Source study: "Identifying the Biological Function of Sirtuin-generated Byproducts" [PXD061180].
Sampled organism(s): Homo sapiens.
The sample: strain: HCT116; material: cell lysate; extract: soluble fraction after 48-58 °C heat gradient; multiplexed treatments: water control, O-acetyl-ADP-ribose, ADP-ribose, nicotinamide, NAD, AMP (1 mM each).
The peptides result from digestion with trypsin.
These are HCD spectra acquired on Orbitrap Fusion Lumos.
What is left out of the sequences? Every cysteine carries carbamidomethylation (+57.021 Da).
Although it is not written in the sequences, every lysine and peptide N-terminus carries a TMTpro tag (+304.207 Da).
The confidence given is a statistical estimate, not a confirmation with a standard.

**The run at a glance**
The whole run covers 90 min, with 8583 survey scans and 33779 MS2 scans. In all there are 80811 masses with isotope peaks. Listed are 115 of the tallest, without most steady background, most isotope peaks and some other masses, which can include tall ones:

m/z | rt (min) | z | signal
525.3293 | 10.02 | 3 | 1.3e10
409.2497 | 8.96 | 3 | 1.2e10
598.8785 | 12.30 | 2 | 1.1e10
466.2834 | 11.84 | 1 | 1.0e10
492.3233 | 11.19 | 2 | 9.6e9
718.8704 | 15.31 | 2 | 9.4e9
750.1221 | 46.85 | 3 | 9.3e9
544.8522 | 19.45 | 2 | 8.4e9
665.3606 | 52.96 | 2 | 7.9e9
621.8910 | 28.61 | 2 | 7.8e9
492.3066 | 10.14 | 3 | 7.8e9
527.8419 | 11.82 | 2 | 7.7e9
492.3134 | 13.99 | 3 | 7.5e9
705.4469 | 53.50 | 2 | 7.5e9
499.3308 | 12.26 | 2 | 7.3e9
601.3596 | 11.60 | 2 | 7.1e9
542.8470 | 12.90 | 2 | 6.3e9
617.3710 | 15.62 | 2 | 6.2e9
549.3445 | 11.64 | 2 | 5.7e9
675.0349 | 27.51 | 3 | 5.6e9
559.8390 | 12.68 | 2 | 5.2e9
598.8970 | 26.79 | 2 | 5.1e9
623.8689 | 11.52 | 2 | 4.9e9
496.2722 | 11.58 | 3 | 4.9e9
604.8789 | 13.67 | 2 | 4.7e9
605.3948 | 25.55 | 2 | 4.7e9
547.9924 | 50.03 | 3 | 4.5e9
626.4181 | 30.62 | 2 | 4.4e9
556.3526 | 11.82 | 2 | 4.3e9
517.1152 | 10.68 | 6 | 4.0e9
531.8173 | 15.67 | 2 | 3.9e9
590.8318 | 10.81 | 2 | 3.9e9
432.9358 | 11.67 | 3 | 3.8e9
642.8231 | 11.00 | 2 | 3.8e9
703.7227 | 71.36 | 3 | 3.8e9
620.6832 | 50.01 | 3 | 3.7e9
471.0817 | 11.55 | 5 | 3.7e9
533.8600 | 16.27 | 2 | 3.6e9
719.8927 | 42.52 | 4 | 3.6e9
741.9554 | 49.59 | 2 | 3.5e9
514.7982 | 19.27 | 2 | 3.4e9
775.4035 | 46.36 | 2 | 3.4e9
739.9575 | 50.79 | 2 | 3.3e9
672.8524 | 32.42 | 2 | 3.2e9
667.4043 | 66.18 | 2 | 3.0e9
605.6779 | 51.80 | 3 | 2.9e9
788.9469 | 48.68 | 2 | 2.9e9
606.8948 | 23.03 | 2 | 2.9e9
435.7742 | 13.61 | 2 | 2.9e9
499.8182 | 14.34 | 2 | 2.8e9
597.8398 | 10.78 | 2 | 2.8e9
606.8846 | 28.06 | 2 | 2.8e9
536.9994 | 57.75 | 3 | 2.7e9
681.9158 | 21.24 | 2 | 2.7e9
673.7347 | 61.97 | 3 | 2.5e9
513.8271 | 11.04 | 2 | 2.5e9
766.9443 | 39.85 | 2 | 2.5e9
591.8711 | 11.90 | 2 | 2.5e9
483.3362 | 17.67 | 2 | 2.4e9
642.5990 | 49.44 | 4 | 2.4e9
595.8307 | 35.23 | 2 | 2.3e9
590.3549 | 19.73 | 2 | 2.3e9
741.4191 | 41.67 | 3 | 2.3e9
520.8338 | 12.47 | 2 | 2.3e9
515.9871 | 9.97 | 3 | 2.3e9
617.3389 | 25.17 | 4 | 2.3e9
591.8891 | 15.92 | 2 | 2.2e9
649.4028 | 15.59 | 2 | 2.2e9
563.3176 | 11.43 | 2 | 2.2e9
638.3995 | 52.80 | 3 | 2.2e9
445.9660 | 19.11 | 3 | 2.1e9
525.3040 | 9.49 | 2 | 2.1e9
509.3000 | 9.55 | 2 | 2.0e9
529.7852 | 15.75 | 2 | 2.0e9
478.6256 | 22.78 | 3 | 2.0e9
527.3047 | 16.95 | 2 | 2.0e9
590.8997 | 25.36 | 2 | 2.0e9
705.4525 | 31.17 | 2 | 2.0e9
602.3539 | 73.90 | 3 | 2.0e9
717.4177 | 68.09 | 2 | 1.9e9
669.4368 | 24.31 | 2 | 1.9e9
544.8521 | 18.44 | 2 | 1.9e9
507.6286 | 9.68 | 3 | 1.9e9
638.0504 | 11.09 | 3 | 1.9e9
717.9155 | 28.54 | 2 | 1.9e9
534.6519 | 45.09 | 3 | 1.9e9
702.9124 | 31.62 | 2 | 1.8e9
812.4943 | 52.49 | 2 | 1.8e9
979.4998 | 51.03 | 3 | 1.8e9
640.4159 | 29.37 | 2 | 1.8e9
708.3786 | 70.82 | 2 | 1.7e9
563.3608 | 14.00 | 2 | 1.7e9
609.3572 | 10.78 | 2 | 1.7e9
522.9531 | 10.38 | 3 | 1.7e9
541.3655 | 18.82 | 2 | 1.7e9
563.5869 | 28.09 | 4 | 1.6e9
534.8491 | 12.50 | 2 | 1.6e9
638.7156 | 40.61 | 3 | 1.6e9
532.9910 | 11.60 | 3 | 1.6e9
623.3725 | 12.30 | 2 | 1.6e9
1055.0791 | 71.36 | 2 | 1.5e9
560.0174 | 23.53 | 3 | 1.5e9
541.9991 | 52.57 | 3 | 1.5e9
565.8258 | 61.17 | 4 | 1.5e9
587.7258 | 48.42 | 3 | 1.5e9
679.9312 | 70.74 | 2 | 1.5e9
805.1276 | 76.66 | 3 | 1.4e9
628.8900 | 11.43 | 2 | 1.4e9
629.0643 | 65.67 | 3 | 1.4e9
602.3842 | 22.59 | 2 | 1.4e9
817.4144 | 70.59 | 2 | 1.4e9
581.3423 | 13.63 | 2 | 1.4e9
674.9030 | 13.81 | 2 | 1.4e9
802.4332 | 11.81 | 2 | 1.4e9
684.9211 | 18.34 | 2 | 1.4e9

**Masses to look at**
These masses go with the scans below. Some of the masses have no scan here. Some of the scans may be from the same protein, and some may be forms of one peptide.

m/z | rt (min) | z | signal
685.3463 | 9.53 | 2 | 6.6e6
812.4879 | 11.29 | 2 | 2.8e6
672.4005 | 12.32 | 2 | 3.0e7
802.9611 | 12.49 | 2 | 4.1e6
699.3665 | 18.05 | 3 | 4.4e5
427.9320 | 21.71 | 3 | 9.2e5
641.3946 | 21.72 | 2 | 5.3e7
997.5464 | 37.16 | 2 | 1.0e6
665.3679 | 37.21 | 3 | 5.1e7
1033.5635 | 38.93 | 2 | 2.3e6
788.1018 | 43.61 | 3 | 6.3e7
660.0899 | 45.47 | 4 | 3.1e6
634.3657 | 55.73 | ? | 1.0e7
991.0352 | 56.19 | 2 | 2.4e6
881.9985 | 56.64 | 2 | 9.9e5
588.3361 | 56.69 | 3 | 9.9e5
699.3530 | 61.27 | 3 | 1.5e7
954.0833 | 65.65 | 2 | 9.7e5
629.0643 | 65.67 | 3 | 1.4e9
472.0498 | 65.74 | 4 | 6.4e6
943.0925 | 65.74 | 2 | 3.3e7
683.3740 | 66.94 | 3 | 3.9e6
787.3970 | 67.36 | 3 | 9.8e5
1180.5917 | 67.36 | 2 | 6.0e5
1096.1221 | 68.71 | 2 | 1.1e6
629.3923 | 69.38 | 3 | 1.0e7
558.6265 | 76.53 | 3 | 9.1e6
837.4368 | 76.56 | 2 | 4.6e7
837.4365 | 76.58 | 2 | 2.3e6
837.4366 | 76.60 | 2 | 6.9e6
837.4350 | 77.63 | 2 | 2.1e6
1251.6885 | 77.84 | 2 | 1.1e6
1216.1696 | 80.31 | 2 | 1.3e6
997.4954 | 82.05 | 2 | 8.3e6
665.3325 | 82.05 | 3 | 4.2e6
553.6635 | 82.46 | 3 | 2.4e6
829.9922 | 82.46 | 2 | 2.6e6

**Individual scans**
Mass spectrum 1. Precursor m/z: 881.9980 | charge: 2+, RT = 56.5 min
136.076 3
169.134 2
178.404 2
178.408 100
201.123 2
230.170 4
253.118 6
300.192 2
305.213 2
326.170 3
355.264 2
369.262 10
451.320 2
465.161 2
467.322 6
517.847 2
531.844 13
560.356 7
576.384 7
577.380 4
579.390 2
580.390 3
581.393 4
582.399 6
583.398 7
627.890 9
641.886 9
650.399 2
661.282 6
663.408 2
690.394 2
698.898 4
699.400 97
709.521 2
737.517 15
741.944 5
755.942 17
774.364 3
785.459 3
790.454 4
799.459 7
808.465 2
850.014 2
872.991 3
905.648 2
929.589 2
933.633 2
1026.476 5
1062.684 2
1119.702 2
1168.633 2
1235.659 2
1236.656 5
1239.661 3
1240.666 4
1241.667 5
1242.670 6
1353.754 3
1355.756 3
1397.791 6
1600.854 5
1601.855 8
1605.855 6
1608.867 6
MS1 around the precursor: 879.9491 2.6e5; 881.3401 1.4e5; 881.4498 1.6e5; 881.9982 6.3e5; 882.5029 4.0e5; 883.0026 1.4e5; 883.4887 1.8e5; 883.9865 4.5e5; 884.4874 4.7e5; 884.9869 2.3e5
First choice: KPVEGYDISF, probability 0.99
What each peak is: 136.08 [immonium Y], 201.12 [internal IS], 253.12 [y2], 305.21 [intact tag], 326.17 [internal PVE], 465.16 [internal EGYD], 560.36 [b5^2+], 641.89 [b6^2+], 661.28 [internal PVEGYD], 690.39 [b7-18^2+], 699.40 [b7^2+], 709.52 [a1], 737.52 [b1], 755.94 [b8^2+], 790.45 [b9-18^2+], 799.46 [b9^2+], 872.99 [precursor-18^2+], 905.65 [a3], 933.63 [b3], 1026.48 [y9], 1062.68 [b4], 1119.70 [b5], 1397.79 [b7]

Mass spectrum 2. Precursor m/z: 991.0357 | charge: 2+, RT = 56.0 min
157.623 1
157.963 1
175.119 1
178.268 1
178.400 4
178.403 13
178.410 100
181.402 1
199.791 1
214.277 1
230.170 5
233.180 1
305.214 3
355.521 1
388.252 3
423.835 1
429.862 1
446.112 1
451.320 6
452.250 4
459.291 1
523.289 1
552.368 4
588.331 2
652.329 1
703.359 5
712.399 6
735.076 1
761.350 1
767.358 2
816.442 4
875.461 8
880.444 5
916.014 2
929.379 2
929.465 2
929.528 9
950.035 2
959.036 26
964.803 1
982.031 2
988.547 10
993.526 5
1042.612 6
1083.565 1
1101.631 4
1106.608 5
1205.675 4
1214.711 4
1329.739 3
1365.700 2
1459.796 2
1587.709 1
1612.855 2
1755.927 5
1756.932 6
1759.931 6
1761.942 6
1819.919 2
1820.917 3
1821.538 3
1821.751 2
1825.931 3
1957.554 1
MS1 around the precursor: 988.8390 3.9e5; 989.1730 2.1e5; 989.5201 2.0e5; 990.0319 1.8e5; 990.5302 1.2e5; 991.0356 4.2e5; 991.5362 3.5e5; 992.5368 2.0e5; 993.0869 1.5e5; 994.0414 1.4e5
First choice: M(ox)AEDLILYCTK, probability 0.99
What each peak is: 305.21 [intact tag], 451.32 [y1], 452.25 [b1], 459.29 [b2-64], 523.29 [b2], 552.37 [y2], 588.33 [b3-64], 652.33 [b3], 703.36 [b4-64], 712.40 [y3], 767.36 [b4], 816.44 [b5-64], 875.46 [y4], 880.44 [b5], 929.53 [b6-64], 959.04 [precursor-64^2+], 982.03 [precursor-18^2+], 988.55 [y5], 993.53 [b6], 1042.61 [b7-64], 1101.63 [y6], 1106.61 [b7], 1205.68 [b8-64], 1214.71 [y7], 1329.74 [y8], 1365.70 [b9-64]

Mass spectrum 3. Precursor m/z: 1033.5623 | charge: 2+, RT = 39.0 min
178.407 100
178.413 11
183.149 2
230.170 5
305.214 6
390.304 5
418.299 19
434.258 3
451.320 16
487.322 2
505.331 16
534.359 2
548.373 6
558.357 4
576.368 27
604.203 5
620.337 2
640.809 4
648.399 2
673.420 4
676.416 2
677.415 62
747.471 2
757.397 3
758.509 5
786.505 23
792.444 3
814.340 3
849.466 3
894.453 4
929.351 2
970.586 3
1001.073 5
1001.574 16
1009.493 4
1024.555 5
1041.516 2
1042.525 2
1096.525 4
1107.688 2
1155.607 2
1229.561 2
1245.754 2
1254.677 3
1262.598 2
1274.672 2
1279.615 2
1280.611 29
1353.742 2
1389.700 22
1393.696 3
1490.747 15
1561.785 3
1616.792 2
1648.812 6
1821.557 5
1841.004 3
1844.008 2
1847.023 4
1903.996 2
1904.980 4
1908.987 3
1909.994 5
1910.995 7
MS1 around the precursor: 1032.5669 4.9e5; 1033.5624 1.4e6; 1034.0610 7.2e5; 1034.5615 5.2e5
First choice: LSAPLPSSCGDPEK, probability 0.99
What each peak is: 305.21 [intact tag], 390.30 [a1], 418.30 [b1], 451.32 [y1], 487.32 [b2-18], 505.33 [b2], 548.37 [a3], 558.36 [b3-18], 576.37 [b3], 604.20 [internal PSSCGD], 640.81 [y9^2+], 673.42 [b4], 677.42 [y3], 758.51 [a5], 786.51 [b5], 792.44 [y4], 849.47 [y5], 970.59 [b7], 1009.49 [y6], 1024.56 [precursor-18^2+], 1096.53 [y7], 1262.60 [y9-18], 1274.67 [b10], 1280.61 [y9], 1389.70 [b11], 1393.70 [y10], 1490.75 [y11], 1561.79 [y12], 1648.81 [y13]

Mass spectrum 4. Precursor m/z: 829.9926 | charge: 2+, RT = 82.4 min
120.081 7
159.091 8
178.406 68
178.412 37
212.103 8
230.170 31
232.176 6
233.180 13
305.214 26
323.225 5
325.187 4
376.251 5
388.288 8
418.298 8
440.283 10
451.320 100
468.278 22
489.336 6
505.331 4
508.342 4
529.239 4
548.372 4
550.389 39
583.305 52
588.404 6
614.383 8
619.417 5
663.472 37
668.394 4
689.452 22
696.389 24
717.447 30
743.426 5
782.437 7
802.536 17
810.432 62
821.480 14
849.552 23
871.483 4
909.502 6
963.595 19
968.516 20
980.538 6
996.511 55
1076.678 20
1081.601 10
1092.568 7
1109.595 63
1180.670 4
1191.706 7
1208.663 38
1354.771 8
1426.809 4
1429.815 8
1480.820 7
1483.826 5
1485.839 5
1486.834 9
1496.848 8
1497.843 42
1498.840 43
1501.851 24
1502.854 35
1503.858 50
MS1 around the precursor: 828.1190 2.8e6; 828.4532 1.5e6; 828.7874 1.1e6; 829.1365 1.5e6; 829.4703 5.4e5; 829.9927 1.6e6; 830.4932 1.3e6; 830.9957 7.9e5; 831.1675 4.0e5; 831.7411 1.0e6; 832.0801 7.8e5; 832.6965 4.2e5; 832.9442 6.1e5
First choice: YDLNWLVK, probability 0.99
What each peak is: 159.09 [immonium W], 305.21 [intact tag], 440.28 [a1], 451.32 [y1], 468.28 [b1], 529.24 [internal DLNW], 550.39 [y2], 583.31 [b2], 663.47 [y3], 668.39 [a3], 696.39 [b3], 782.44 [a4], 810.43 [b4], 821.48 [precursor-17^2+], 849.55 [y4], 963.60 [y5], 968.52 [a5], 996.51 [b5], 1076.68 [y6], 1081.60 [a6], 1092.57 [b6-17], 1109.60 [b6], 1180.67 [a7], 1191.71 [y7], 1208.66 [b7]

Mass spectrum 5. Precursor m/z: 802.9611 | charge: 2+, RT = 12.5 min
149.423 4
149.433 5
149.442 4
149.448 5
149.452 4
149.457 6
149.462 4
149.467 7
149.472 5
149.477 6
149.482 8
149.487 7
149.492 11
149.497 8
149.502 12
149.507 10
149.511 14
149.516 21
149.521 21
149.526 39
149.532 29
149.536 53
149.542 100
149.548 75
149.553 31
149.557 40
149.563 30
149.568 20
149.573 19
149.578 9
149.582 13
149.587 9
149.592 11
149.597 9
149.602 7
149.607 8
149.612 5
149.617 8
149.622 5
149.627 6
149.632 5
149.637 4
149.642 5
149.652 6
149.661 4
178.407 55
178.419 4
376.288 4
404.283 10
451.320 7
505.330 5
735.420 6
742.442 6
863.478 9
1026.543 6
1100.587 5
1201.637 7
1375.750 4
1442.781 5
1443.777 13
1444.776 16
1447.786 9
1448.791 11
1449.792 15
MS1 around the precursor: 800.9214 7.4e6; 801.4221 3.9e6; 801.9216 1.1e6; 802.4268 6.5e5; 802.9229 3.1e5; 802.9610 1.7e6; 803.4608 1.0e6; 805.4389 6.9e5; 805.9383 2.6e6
First choice: VTTEQYQK, probability 0.90
What each peak is: 376.29 [a1], 404.28 [b1], 451.32 [y1], 505.33 [b2], 735.42 [b4], 742.44 [y3], 863.48 [b5], 1026.54 [b6], 1100.59 [y6], 1201.64 [y7]

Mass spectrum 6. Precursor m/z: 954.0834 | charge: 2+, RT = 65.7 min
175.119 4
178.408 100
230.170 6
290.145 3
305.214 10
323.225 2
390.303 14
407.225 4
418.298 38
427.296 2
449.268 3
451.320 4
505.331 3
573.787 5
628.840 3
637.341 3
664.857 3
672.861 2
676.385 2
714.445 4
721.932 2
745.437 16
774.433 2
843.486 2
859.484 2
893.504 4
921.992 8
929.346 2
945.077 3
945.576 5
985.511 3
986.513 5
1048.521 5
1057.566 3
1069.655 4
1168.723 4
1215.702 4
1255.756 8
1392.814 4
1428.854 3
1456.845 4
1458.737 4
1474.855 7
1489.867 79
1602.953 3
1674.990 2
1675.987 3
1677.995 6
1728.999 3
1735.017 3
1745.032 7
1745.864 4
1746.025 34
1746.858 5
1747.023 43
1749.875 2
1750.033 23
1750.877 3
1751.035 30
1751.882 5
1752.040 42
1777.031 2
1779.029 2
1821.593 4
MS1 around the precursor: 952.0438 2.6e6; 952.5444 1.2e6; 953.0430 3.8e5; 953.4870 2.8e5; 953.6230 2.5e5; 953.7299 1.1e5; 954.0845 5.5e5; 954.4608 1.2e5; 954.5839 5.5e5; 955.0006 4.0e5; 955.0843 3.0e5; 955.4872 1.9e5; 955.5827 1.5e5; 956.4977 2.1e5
First choice: LPHSVLLEIQK with a sodium ion in place of a proton (+21.982 Da); the site is not settled, probability 0.90
What each peak is: 305.21 [intact tag], 390.30 [a1], 418.30 [b1], 451.32 [y1], 745.44 [y10^2+], 843.49 [y4], 945.08 [precursor-18^2+], 945.58 [precursor-17^2+], 1069.66 [y6], 1168.72 [y7], 1215.70 [b8], 1255.76 [y8], 1392.81 [y9], 1428.85 [a10], 1456.85 [b10], 1489.87 [y10]

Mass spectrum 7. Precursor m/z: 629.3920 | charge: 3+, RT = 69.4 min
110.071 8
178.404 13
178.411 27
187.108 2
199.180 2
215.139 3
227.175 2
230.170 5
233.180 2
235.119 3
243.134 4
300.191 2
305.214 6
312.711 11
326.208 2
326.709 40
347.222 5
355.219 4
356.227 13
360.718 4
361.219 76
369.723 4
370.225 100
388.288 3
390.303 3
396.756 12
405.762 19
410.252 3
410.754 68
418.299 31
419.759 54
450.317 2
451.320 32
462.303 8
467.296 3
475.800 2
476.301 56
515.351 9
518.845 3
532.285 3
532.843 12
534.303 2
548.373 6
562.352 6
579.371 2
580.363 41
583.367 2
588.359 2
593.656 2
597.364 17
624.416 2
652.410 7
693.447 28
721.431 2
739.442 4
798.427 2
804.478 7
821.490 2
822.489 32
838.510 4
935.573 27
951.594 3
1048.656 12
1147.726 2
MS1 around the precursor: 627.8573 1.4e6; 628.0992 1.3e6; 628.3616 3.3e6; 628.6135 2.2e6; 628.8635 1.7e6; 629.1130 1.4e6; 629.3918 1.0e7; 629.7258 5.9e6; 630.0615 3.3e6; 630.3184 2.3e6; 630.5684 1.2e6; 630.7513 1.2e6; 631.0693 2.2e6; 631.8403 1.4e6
Relative to scan 6, this peptide measures about 21.00 Da lighter. Shared peaks include scan 6's b1 and y1. Moved by the same mass: that scan's y4 to 822.49, y6 to 1048.66, y7 to 1147.73.
First choice: LPHSVLLEIQ(deam)K, probability 0.99
What each peak is: 110.07 [immonium H], 187.11 [internal SV], 199.18 [internal LL-28], 215.14 [internal LE-28], 227.18 [internal LL], 235.12 [internal PH], 243.13 [internal LE], 300.19 [internal SVL], 305.21 [intact tag], 326.71 [b3^2+], 361.22 [b4-18^2+], 370.23 [b4^2+], 390.30 [a1], 410.75 [b5-18^2+], 418.30 [b1], 419.76 [b5^2+], 451.32 [y1], 467.30 [b6-18^2+], 476.30 [b6^2+], 515.35 [b2], 532.84 [b7^2+], 534.30 [internal PHSVL], 562.35 [y2-18], 580.36 [y2], 588.36 [b8-18^2+], 597.36 [b8^2+], 624.42 [a3], 652.41 [b3], 693.45 [y3], 721.43 [b4-18], 739.44 [b4], 804.48 [y4-18], 822.49 [y4], 838.51 [b5], 935.57 [y5], 951.59 [b6], 1048.66 [y6], 1147.73 [y7]

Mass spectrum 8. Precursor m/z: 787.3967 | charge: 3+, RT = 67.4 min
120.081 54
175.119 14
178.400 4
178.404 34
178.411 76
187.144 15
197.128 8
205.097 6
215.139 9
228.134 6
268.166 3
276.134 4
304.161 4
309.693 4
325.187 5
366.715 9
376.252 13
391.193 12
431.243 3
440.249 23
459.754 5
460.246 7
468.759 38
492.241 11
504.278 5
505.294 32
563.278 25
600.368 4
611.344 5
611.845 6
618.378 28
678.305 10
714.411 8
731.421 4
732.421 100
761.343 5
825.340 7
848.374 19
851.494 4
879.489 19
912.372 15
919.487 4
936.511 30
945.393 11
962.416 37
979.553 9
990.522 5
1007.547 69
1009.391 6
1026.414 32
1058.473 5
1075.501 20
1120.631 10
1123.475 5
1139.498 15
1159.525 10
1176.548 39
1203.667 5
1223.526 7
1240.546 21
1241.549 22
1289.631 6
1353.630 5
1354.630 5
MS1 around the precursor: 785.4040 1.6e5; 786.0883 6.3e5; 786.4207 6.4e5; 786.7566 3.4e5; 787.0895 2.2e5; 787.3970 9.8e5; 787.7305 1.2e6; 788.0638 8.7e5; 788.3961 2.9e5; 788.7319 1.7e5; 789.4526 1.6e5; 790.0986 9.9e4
First choice: AELNFGAITLNSM(ox)DATSER, probability 0.99
What each peak is: 120.08 [immonium F], 175.12 [y1], 187.14 [internal IT-28], 197.13 [internal IT-18], 205.10 [internal FG], 215.14 [internal IT], 228.13 [internal LN], 276.13 [internal FGA], 304.16 [y2], 376.25 [b1], 391.19 [y3], 492.24 [y4], 505.29 [b2], 563.28 [y5], 600.37 [b3-18], 618.38 [b3], 678.31 [y6], 714.41 [b4-18], 732.42 [b4], 761.34 [y7-64], 825.34 [y7], 848.37 [y8-64], 851.49 [a5], 879.49 [b5], 912.37 [y8], 919.49 [b6-17], 936.51 [b6], 962.42 [y9-64], 979.55 [a7], 990.52 [b7-17], 1007.55 [b7], 1009.39 [y9-17], 1026.41 [y9], 1075.50 [y10-64], 1120.63 [b8], 1139.50 [y10], 1176.55 [y11-64], 1203.67 [b9-18], 1223.53 [y11-17], 1240.55 [y11], 1241.55 [y11 isotope], 1289.63 [y12-64], 1353.63 [y12], 1354.63 [y12 isotope]

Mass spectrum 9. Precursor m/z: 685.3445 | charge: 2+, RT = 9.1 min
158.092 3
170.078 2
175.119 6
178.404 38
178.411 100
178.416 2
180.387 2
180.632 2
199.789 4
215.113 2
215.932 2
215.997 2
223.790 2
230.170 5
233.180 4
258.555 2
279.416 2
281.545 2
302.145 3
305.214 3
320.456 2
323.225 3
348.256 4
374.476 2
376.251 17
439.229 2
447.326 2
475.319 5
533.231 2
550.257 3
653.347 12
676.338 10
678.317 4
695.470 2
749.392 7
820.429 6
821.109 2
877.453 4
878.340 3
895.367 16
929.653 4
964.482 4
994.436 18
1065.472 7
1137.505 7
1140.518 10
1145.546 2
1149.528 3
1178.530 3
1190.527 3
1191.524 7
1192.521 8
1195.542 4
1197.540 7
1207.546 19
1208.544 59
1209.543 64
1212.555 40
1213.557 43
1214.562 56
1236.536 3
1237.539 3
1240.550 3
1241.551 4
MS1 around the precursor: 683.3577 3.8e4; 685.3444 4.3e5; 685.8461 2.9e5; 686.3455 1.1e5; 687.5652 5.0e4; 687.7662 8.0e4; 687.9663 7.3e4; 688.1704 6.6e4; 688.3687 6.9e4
First choice: AVGCGAGSSSGR, probability 0.99
What each peak is: 158.09 [y1-17], 175.12 [y1], 215.11 [y2-17], 302.15 [y3-17], 305.21 [intact tag], 348.26 [a1], 376.25 [b1], 447.33 [a2], 475.32 [b2], 533.23 [y6-17], 550.26 [y6], 676.34 [precursor-18^2+], 678.32 [y8], 749.39 [b5], 820.43 [b6], 877.45 [b7], 878.34 [y10-17], 895.37 [y10], 964.48 [b8], 994.44 [y11]

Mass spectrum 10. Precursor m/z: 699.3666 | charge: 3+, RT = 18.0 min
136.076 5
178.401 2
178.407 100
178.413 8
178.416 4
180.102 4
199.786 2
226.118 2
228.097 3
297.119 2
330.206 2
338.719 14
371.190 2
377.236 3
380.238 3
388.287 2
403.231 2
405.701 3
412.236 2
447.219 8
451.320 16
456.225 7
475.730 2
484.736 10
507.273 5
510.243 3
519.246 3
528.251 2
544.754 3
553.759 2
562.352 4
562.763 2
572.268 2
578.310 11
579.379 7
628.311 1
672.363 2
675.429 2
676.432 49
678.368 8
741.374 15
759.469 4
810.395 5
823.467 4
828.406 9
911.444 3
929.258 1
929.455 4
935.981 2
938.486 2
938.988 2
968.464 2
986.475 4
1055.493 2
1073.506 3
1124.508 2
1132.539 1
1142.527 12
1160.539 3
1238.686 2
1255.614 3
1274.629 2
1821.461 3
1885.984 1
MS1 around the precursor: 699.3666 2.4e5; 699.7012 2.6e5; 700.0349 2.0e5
First choice: SDAYSTGSSLM(ox)PQK, probability 0.99
What each peak is: 136.08 [immonium Y], 226.12 [internal PQ], 330.21 [y3-17^2+], 338.72 [y3^2+], 380.24 [y4-64^2+], 412.24 [y4^2+], 451.32 [y1], 507.27 [b2], 562.35 [y2-17], 578.31 [b3], 579.38 [y2], 676.43 [y3], 678.37 [y10^2+], 741.37 [b4], 759.47 [y4-64], 810.40 [b5-18], 823.47 [y4], 828.41 [b5], 911.44 [b6-18], 929.46 [b6], 968.46 [b7-18], 986.48 [b7], 1055.49 [b8-18], 1073.51 [b8], 1132.54 [a9], 1142.53 [b9-18], 1160.54 [b9], 1255.61 [b10-18]

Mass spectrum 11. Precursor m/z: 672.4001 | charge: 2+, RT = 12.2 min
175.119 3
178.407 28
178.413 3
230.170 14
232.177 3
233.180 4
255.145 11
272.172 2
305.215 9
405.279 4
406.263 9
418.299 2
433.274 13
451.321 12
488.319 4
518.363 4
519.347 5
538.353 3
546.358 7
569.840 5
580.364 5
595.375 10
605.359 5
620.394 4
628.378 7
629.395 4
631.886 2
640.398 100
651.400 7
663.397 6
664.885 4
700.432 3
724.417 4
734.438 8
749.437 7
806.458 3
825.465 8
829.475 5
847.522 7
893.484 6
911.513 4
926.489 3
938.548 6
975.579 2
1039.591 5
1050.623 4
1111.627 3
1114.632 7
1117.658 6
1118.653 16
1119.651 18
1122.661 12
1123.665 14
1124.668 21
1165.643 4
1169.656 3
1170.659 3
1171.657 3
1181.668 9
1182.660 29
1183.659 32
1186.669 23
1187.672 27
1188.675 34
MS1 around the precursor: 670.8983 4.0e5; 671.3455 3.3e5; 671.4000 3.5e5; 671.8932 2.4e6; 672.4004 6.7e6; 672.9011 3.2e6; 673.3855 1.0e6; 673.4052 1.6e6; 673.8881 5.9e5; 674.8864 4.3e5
First choice: TLTEGSK, probability 0.85
What each peak is: 305.22 [intact tag], 406.26 [b1], 451.32 [y1], 519.35 [b2], 538.35 [y2], 595.38 [y3], 620.39 [b3], 663.40 [precursor-18^2+], 724.42 [y4], 749.44 [b4], 806.46 [b5], 825.47 [y5], 893.48 [b6], 938.55 [y6]

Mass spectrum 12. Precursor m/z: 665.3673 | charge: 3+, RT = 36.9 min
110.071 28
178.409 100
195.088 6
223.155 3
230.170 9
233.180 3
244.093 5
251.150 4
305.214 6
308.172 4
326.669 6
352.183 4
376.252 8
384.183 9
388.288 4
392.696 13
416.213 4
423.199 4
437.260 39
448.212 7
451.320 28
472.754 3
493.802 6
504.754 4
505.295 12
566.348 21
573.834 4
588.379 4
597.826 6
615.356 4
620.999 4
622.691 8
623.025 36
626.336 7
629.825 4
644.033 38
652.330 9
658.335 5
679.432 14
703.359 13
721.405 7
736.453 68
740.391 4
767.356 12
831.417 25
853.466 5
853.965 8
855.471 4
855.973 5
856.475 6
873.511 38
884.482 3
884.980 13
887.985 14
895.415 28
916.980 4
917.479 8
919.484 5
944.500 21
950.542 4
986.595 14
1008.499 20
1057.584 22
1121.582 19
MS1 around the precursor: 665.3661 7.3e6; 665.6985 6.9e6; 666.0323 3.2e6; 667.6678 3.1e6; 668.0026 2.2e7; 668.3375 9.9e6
First choice: AEM(ox)DQILHGLDK, probability 0.99
What each peak is: 110.07 [immonium H], 195.09 [internal HG], 223.16 [internal LH-28], 244.09 [internal DQ], 251.15 [internal LH], 305.21 [intact tag], 308.17 [internal LHG], 376.25 [b1], 423.20 [internal HGLD], 437.26 [y5^2+], 451.32 [y1], 493.80 [y6^2+], 505.30 [b2], 566.35 [y2], 629.83 [b8^2+], 644.03 [precursor-64^3+], 652.33 [b3], 658.34 [b9^2+], 679.43 [y3], 703.36 [b4-64], 736.45 [y4], 767.36 [b4], 831.42 [b5-64], 873.51 [y5], 895.42 [b5], 944.50 [b6-64], 986.60 [y6], 1008.50 [b6], 1057.58 [b7-64], 1121.58 [b7]

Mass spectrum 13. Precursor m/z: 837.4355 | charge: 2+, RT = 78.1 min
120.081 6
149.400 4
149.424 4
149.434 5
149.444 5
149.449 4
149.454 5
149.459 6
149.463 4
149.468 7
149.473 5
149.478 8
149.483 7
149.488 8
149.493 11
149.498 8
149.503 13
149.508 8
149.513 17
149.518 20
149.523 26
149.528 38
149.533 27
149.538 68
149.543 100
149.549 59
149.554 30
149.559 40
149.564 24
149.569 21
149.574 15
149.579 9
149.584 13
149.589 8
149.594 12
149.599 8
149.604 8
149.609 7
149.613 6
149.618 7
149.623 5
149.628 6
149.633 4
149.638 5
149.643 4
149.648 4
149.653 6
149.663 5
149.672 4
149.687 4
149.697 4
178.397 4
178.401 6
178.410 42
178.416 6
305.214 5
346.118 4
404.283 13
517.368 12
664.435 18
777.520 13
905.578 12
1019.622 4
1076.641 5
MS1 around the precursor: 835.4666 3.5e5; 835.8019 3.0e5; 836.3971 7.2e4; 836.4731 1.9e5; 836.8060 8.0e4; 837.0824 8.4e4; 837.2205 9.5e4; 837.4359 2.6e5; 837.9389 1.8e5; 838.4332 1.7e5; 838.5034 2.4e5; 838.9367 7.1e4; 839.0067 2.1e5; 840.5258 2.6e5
First choice: VIFLQGGGCGQFS, probability 0.80
What each peak is: 120.08 [immonium F], 305.21 [intact tag], 404.28 [b1], 517.37 [b2], 664.44 [b3], 777.52 [b4], 905.58 [b5], 1019.62 [b7], 1076.64 [b8]

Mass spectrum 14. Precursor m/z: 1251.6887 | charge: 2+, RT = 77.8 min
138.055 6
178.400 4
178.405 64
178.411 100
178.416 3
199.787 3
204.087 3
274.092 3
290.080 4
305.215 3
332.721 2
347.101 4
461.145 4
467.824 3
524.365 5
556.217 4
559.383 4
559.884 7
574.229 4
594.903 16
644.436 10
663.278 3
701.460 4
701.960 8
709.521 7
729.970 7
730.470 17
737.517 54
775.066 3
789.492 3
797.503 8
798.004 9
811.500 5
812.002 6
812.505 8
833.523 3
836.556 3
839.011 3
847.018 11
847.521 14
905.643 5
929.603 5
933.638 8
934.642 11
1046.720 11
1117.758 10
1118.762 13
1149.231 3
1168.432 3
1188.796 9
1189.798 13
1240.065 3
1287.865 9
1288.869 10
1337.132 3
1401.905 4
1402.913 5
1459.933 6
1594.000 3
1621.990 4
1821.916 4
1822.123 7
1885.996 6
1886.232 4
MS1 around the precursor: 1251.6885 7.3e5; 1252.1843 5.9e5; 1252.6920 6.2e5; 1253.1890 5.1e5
First choice: KPVIAAVNGYAFGGGCELA, probability 0.99
What each peak is: 305.22 [intact tag], 347.10 [internal GCE], 663.28 [y7], 709.52 [a1], 729.97 [b9^2+], 737.52 [b1], 811.50 [b10^2+], 812.00 [b10^2+ isotope], 812.51 [b10^2+ 2nd isotope], 847.02 [b11^2+], 847.52 [b11^2+ isotope], 905.64 [a3], 933.64 [b3], 1046.72 [b4], 1117.76 [b5], 1118.76 [b5 isotope], 1188.80 [b6], 1287.87 [b7], 1288.87 [b7 isotope], 1401.91 [b8], 1402.91 [b8 isotope], 1594.00 [a10], 1621.99 [b10]

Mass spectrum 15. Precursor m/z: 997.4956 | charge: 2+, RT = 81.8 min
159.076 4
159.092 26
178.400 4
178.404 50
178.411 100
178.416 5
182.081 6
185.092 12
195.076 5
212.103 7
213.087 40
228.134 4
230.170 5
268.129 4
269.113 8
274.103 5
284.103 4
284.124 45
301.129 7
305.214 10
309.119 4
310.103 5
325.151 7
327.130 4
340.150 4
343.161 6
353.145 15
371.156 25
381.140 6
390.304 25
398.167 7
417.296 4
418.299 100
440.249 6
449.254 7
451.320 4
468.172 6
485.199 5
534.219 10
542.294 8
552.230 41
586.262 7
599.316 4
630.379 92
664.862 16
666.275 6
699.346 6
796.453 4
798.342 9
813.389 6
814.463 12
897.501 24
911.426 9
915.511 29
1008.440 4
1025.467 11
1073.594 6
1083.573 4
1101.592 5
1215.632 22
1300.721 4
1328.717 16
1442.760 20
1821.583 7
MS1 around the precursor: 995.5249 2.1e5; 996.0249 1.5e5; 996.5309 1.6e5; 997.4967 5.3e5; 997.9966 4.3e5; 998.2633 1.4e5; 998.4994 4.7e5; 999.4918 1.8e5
First choice: IPDPSTWNLNPDASY, probability 0.99
What each peak is: 159.08 [internal AS], 159.09 [immonium W], 182.08 [y1], 185.09 [internal PS], 212.10 [internal NP], 213.09 [internal PD], 228.13 [internal NL], 269.11 [y2], 274.10 [internal DAS], 284.12 [internal PDA], 301.13 [internal WN], 305.21 [intact tag], 327.13 [internal NPD], 340.15 [y3], 371.16 [internal PDAS], 390.30 [a1], 398.17 [internal NPDA], 418.30 [b1], 534.22 [y5-18], 552.23 [y5], 586.26 [internal PSTWN], 630.38 [b3], 666.28 [y6], 699.35 [internal PSTWNL], 796.45 [b5-18], 814.46 [b5], 897.50 [b6-18], 915.51 [b6], 1073.59 [a7], 1083.57 [b7-18], 1101.59 [b7], 1215.63 [b8], 1300.72 [a9], 1328.72 [b9], 1442.76 [b10]

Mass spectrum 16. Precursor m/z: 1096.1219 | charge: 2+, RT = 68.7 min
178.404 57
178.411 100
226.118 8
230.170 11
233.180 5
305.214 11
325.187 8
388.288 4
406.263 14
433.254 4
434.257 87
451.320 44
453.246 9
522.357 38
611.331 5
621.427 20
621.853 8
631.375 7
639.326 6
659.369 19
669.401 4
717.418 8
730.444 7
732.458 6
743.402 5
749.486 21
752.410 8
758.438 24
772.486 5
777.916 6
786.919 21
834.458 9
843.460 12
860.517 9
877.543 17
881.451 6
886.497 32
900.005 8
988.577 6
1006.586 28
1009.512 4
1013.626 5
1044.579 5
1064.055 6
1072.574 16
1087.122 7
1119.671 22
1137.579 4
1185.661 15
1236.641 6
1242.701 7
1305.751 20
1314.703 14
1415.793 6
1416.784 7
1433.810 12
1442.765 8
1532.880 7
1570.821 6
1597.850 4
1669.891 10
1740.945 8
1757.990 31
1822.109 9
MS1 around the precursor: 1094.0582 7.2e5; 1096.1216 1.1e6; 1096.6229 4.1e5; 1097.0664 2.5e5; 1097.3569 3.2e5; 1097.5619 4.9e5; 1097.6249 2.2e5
First choice: EPQVQWLEQQVAK, probability 0.99
What each peak is: 226.12 [internal PQ], 305.21 [intact tag], 325.19 [internal PQV], 406.26 [a1], 434.26 [b1], 451.32 [y1], 453.25 [internal PQVQ], 522.36 [y2], 621.43 [y3], 631.38 [a3], 639.33 [internal PQVQW], 659.37 [b3], 730.44 [a4], 732.46 [y4-17], 749.49 [y4], 752.41 [internal PQVQWL], 758.44 [b4], 860.52 [y5-17], 877.54 [y5], 886.50 [b5], 988.58 [y6-18], 1006.59 [y6], 1044.58 [a6], 1072.57 [b6], 1087.12 [precursor-18^2+], 1119.67 [y7], 1185.66 [b7], 1305.75 [y8], 1314.70 [b8], 1415.79 [y9-18], 1416.78 [y9-17], 1433.81 [y9], 1442.77 [b9], 1532.88 [y10], 1570.82 [b10], 1669.89 [b11], 1757.99 [y12]

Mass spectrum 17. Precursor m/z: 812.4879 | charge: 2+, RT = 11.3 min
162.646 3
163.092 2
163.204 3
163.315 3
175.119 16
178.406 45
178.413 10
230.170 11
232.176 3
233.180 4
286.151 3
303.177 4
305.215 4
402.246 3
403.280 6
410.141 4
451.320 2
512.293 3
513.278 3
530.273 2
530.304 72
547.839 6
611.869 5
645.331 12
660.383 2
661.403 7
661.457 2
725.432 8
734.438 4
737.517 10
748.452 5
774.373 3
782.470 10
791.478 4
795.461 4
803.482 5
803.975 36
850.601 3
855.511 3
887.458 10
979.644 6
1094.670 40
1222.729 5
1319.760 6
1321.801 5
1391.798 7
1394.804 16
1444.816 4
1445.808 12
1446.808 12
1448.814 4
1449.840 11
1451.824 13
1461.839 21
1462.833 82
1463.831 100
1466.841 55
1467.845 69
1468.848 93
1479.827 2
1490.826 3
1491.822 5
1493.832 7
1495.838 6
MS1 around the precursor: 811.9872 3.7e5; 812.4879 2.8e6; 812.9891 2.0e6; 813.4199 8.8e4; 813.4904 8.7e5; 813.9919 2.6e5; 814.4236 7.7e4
First choice: KLEDQVQR, probability 0.99
What each peak is: 175.12 [y1], 286.15 [y2-17], 303.18 [y2], 305.22 [intact tag], 402.25 [y3], 512.29 [y4-18], 513.28 [y4-17], 530.30 [y4], 547.84 [b4^2+], 611.87 [b5^2+], 645.33 [y5], 661.40 [b6^2+], 725.43 [b7^2+], 737.52 [b1], 774.37 [y6], 803.48 [precursor-18^2+], 803.98 [precursor-17^2+], 850.60 [b2], 887.46 [y7], 979.64 [b3], 1094.67 [b4], 1222.73 [b5], 1321.80 [b6]

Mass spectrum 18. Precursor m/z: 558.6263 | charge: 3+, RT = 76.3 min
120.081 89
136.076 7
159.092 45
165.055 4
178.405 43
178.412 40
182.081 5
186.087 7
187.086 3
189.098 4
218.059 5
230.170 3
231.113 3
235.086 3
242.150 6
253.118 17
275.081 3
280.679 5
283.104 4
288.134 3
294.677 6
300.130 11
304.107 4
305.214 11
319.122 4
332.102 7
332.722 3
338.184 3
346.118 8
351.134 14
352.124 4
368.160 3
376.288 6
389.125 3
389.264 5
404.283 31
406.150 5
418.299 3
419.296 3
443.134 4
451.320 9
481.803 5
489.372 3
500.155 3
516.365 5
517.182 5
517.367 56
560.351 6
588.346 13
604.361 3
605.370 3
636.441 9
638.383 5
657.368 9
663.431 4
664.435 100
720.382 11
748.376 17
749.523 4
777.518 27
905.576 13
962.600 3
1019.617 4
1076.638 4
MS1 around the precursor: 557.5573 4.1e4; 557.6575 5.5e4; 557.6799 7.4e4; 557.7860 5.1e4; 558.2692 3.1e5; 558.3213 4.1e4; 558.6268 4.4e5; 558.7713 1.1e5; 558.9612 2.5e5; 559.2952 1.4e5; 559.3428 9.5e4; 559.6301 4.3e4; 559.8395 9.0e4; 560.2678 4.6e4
First choice: VIFLQGGGCGQFS, probability 0.99
What each peak is: 120.08 [immonium F], 186.09 [internal QG], 218.06 [internal GC], 242.15 [internal LQ], 253.12 [y2], 275.08 [internal GGC], 300.13 [internal QGGG], 305.21 [intact tag], 332.10 [internal GGGC], 346.12 [internal CGQ], 376.29 [a1], 404.28 [b1], 489.37 [a2], 517.37 [b2], 636.44 [a3], 664.44 [b3], 749.52 [a4], 777.52 [b4], 905.58 [b5], 962.60 [b6], 1019.62 [b7], 1076.64 [b8]

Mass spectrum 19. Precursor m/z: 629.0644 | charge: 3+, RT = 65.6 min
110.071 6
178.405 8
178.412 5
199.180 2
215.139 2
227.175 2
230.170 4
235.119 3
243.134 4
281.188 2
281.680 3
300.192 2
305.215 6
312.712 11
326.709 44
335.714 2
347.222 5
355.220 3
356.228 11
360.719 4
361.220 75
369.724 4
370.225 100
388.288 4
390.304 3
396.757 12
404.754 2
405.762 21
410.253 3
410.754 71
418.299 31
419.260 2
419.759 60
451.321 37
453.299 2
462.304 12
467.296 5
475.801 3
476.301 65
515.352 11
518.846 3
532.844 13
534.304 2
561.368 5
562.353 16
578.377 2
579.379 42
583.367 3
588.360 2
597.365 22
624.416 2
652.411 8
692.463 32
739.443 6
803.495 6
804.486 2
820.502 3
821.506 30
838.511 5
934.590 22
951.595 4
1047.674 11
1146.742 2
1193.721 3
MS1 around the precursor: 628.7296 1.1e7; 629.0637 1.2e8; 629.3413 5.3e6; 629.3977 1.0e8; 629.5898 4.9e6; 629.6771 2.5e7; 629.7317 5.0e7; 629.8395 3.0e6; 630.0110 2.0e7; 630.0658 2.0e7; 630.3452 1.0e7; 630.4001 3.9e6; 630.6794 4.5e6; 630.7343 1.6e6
Relative to scan 7, this peptide measures about 0.98 Da lighter. Recurring here: that scan's b4^2+, b5, b5^2+, b6, b6^2+, b7^2+, b8^2+ and y1. Moved by the same mass: that scan's y2 to 579.38, y3 to 692.46, y4 to 821.51, y5 to 934.59, y6 to 1047.67.
First choice: LPHSVLLEIQK, probability 0.99
What each peak is: 110.07 [immonium H], 199.18 [internal LL-28], 215.14 [internal LE-28], 227.18 [internal LL], 235.12 [internal PH], 243.13 [internal LE], 281.68 [y2-17^2+], 300.19 [internal SVL], 305.22 [intact tag], 326.71 [b3^2+], 361.22 [b4-18^2+], 370.23 [b4^2+], 390.30 [a1], 410.75 [b5-18^2+], 418.30 [b1], 419.76 [b5^2+], 451.32 [y1], 467.30 [b6-18^2+], 476.30 [b6^2+], 515.35 [b2], 532.84 [b7^2+], 534.30 [internal PHSVL], 561.37 [y2-18], 562.35 [y2-17], 579.38 [y2], 588.36 [b8-18^2+], 597.37 [b8^2+], 624.42 [a3], 652.41 [b3], 692.46 [y3], 739.44 [b4], 803.50 [y4-18], 804.49 [y4-17], 820.50 [b5-18], 821.51 [y4], 838.51 [b5], 934.59 [y5], 951.60 [b6], 1047.67 [y6], 1146.74 [y7], 1193.72 [b8]

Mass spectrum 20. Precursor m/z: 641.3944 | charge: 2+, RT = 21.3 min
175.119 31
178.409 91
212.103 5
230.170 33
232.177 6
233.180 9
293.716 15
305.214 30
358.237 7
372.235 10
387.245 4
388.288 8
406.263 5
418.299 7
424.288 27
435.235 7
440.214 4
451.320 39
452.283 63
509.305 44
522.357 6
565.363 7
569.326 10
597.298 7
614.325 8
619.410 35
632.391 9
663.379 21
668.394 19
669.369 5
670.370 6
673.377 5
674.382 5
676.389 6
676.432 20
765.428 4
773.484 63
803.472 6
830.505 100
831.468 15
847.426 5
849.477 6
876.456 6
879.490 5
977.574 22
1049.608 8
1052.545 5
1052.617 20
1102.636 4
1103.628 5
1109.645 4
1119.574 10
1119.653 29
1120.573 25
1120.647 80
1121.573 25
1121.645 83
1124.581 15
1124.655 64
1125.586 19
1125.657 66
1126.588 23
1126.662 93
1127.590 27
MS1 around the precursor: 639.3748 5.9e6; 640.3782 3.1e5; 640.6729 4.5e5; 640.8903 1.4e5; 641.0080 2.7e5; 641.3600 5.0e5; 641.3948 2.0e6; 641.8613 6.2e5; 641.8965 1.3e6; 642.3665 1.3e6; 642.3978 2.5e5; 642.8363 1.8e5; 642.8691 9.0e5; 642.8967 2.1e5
First choice: FGPGPAK, probability 0.99
What each peak is: 212.10 [internal GPG], 305.21 [intact tag], 387.25 [y5^2+], 424.29 [a1], 451.32 [y1], 452.28 [b1], 509.31 [b2], 522.36 [y2], 619.41 [y3], 632.39 [precursor-18^2+], 663.38 [b4], 676.43 [y4], 773.48 [y5], 803.47 [a6], 830.51 [y6], 831.47 [b6]

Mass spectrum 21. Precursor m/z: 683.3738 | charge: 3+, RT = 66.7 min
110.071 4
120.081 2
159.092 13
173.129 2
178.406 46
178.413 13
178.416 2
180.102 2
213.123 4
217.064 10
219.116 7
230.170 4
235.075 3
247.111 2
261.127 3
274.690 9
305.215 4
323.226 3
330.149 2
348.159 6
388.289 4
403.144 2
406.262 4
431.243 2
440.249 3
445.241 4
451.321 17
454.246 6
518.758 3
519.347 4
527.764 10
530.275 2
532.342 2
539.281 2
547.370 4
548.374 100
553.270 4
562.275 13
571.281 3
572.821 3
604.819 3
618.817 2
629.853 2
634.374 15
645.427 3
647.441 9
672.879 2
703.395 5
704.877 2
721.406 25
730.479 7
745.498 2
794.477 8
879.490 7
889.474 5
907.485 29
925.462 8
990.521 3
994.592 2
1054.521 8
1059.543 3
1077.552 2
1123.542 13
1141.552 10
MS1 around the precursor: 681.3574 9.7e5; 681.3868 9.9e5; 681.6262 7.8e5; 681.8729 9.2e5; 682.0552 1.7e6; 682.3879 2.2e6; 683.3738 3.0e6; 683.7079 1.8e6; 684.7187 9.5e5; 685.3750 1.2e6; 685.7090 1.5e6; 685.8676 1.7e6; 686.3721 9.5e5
First choice: TIDSWM(ox)SIM(ox)VPK, probability 0.99
What each peak is: 159.09 [immonium W], 217.06 [internal M(ox)S-18], 219.12 [internal M(ox)V-28], 235.08 [internal M(ox)S], 247.11 [internal M(ox)V], 261.13 [internal IM(ox)], 274.69 [y2^2+], 305.22 [intact tag], 330.15 [internal M(ox)SI-18], 348.16 [internal M(ox)SI], 406.26 [b1], 451.32 [y1], 519.35 [b2], 548.37 [y2], 634.37 [b3], 647.44 [y3], 703.40 [b4-18], 721.41 [b4], 730.48 [y4-64], 794.48 [y4], 879.49 [a5], 889.47 [b5-18], 907.49 [b5], 990.52 [b6-64], 994.59 [y6], 1054.52 [b6], 1077.55 [b7-64], 1123.54 [b7-18], 1141.55 [b7]

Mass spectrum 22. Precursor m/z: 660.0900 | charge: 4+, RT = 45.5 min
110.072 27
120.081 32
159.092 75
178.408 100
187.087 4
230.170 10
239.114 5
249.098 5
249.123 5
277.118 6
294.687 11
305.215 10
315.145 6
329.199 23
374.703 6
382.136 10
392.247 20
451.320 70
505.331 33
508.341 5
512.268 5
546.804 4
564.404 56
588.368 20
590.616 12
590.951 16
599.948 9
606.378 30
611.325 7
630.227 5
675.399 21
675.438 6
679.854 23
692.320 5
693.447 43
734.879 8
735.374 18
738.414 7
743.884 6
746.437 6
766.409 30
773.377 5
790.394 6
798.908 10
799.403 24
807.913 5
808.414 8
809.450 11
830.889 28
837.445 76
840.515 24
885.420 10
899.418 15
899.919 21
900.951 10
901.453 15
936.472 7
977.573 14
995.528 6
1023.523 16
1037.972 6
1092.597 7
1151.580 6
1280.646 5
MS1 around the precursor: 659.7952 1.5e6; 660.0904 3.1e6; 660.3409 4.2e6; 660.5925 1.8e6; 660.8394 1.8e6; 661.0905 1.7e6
First choice: SLTCAWQQHEDHFELK, probability 0.99
What each peak is: 110.07 [immonium H], 120.08 [immonium F], 159.09 [immonium W], 249.12 [internal FE-28], 277.12 [internal FE], 305.22 [intact tag], 315.15 [internal WQ], 382.14 [internal HED], 392.25 [b1], 451.32 [y1], 505.33 [b2], 546.80 [y6^2+], 564.40 [y2], 588.37 [b3-18], 599.95 [b12^3+], 606.38 [b3], 611.33 [y7^2+], 675.44 [y3-18], 679.85 [y8^2+], 693.45 [y3], 734.88 [y9-18^2+], 735.37 [y9-17^2+], 738.41 [a4], 743.88 [y9^2+], 766.41 [b4], 773.38 [b10^2+], 798.91 [y10-18^2+], 799.40 [y10-17^2+], 807.91 [y10^2+], 808.41 [y10^2+ isotope], 809.45 [a5], 830.89 [b11^2+], 837.45 [b5], 840.52 [y4], 899.42 [b12^2+], 899.92 [b12^2+ isotope], 900.95 [y11^2+], 901.45 [y11^2+ isotope], 936.47 [y12^2+], 977.57 [y5], 995.53 [a6], 1023.52 [b6], 1092.60 [y6], 1151.58 [b7]

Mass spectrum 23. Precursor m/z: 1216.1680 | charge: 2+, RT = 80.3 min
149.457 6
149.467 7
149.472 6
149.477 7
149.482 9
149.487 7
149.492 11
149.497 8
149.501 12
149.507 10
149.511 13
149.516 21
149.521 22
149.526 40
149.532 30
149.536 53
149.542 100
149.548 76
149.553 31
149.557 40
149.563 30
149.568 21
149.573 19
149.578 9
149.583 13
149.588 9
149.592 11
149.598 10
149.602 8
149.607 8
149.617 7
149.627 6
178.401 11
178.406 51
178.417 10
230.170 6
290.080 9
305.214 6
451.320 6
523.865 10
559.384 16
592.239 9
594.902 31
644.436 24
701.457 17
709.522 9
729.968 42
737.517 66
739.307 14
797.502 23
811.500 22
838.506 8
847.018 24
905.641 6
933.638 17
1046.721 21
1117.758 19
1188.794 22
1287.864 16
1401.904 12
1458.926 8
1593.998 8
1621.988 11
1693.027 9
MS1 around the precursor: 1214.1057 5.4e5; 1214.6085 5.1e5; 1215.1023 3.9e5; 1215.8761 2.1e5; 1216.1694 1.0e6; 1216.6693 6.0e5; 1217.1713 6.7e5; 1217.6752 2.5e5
Relative to scan 14, the neutral mass is about 71.04 Da lighter. Shared peaks include that scan's b5, b6, b7, b8, b9^2+, b10, b10^2+ and b11^2+. Shifted by that mass: scan 14's y7 to 592.24 (y6 here).
First choice: KPVIAAVNGYAFGGGCEL, probability 0.99
What each peak is: 305.21 [intact tag], 592.24 [y6], 709.52 [a1], 729.97 [b9^2+], 737.52 [b1], 739.31 [y7], 811.50 [b10^2+], 838.51 [b11-17^2+], 847.02 [b11^2+], 905.64 [a3], 933.64 [b3], 1046.72 [b4], 1117.76 [b5], 1188.79 [b6], 1287.86 [b7], 1401.90 [b8], 1458.93 [b9], 1594.00 [a10], 1621.99 [b10], 1693.03 [b11]

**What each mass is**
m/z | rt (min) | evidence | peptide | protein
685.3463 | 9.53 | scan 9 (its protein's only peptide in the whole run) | AVGCGAGSSSGR | TICRR (rests on one peptide)
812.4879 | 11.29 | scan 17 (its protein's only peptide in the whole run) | KLEDQVQR | MOSPD2 (rests on one peptide)
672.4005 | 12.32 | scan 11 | TLTEGSK | ECHS1
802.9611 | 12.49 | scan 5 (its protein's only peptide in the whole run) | VTTEQYQK | CHCHD3 (rests on one peptide)
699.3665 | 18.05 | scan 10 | SDAYSTGSSLM(ox)PQK | ASL
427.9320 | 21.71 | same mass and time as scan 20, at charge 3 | FGPGPAK | PSAT1
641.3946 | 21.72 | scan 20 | FGPGPAK | PSAT1
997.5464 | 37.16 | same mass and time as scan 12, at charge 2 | AEM(ox)DQILHGLDK | ASL
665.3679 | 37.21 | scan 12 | AEM(ox)DQILHGLDK | ASL
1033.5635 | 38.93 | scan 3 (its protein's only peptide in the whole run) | LSAPLPSSCGDPEK | RNF31 (rests on one peptide)
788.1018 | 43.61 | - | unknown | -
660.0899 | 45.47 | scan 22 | SLTCAWQQHEDHFELK | TMLHE
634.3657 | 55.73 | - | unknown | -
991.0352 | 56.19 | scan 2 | M(ox)AEDLILYCTK | ASL
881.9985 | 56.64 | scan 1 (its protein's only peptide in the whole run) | KPVEGYDISF | ARPC4 (rests on one peptide)
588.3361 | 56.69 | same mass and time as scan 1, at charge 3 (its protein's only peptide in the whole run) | KPVEGYDISF | ARPC4 (rests on one peptide)
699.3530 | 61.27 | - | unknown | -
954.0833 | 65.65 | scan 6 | LPHSVLLEIQK + a sodium ion in place of a proton (+21.982 Da) (site open) | PSAT1
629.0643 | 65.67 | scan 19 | LPHSVLLEIQK | PSAT1
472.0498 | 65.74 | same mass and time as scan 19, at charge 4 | LPHSVLLEIQK | PSAT1
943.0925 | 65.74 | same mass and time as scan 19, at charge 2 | LPHSVLLEIQK | PSAT1
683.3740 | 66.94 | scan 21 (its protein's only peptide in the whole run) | TIDSWM(ox)SIM(ox)VPK | SERPINE2 (rests on one peptide)
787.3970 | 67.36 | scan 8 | AELNFGAITLNSM(ox)DATSER | ASL
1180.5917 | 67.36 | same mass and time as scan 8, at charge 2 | AELNFGAITLNSM(ox)DATSER | ASL
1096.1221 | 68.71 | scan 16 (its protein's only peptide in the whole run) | EPQVQWLEQQVAK | FURIN (rests on one peptide)
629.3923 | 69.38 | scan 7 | LPHSVLLEIQ(deam)K | PSAT1
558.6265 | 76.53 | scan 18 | VIFLQGGGCGQFS | PSAT1
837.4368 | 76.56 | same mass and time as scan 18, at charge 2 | VIFLQGGGCGQFS | PSAT1
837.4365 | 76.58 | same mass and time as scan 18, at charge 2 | VIFLQGGGCGQFS | PSAT1
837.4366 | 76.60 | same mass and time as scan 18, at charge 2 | VIFLQGGGCGQFS | PSAT1
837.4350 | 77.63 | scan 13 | VIFLQGGGCGQFS (uncertain) | PSAT1, if the peptide is right
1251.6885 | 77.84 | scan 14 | KPVIAAVNGYAFGGGCELA | ECHS1
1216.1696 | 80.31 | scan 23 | KPVIAAVNGYAFGGGCEL | ECHS1
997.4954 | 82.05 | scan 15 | IPDPSTWNLNPDASY | PSAT1
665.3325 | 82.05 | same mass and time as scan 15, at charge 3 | IPDPSTWNLNPDASY | PSAT1
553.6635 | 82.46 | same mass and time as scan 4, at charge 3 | YDLNWLVK | TMLHE
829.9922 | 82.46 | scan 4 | YDLNWLVK | TMLHE

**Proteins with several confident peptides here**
- Scans 2, 8, 10 and 12: 4 peptides of Argininosuccinate lyase (ASL, P04424). These scans cover residues 58-69, 218-236, 256-266 and 274-287 of its 464 residues.
- Scans 4 and 22: 2 peptides of Trimethyllysine dioxygenase, mitochondrial (TMLHE, Q9NVH6). These scans cover residues 48-63 and 128-135 of its 421 residues.
- Scans 6, 7, 15, 18, 19 and 20: 4 peptides of Phosphoserine aminotransferase (PSAT1, Q9Y617). These scans cover residues 10-27, 72-84 and 134-148 of its 370 residues. Scan 13 may belong here too.
- Scans 11, 14 and 23: 3 peptides of Enoyl-CoA hydratase, mitochondrial (ECHS1, P30084). These scans cover residues 128-146 and 251-257 of its 290 residues.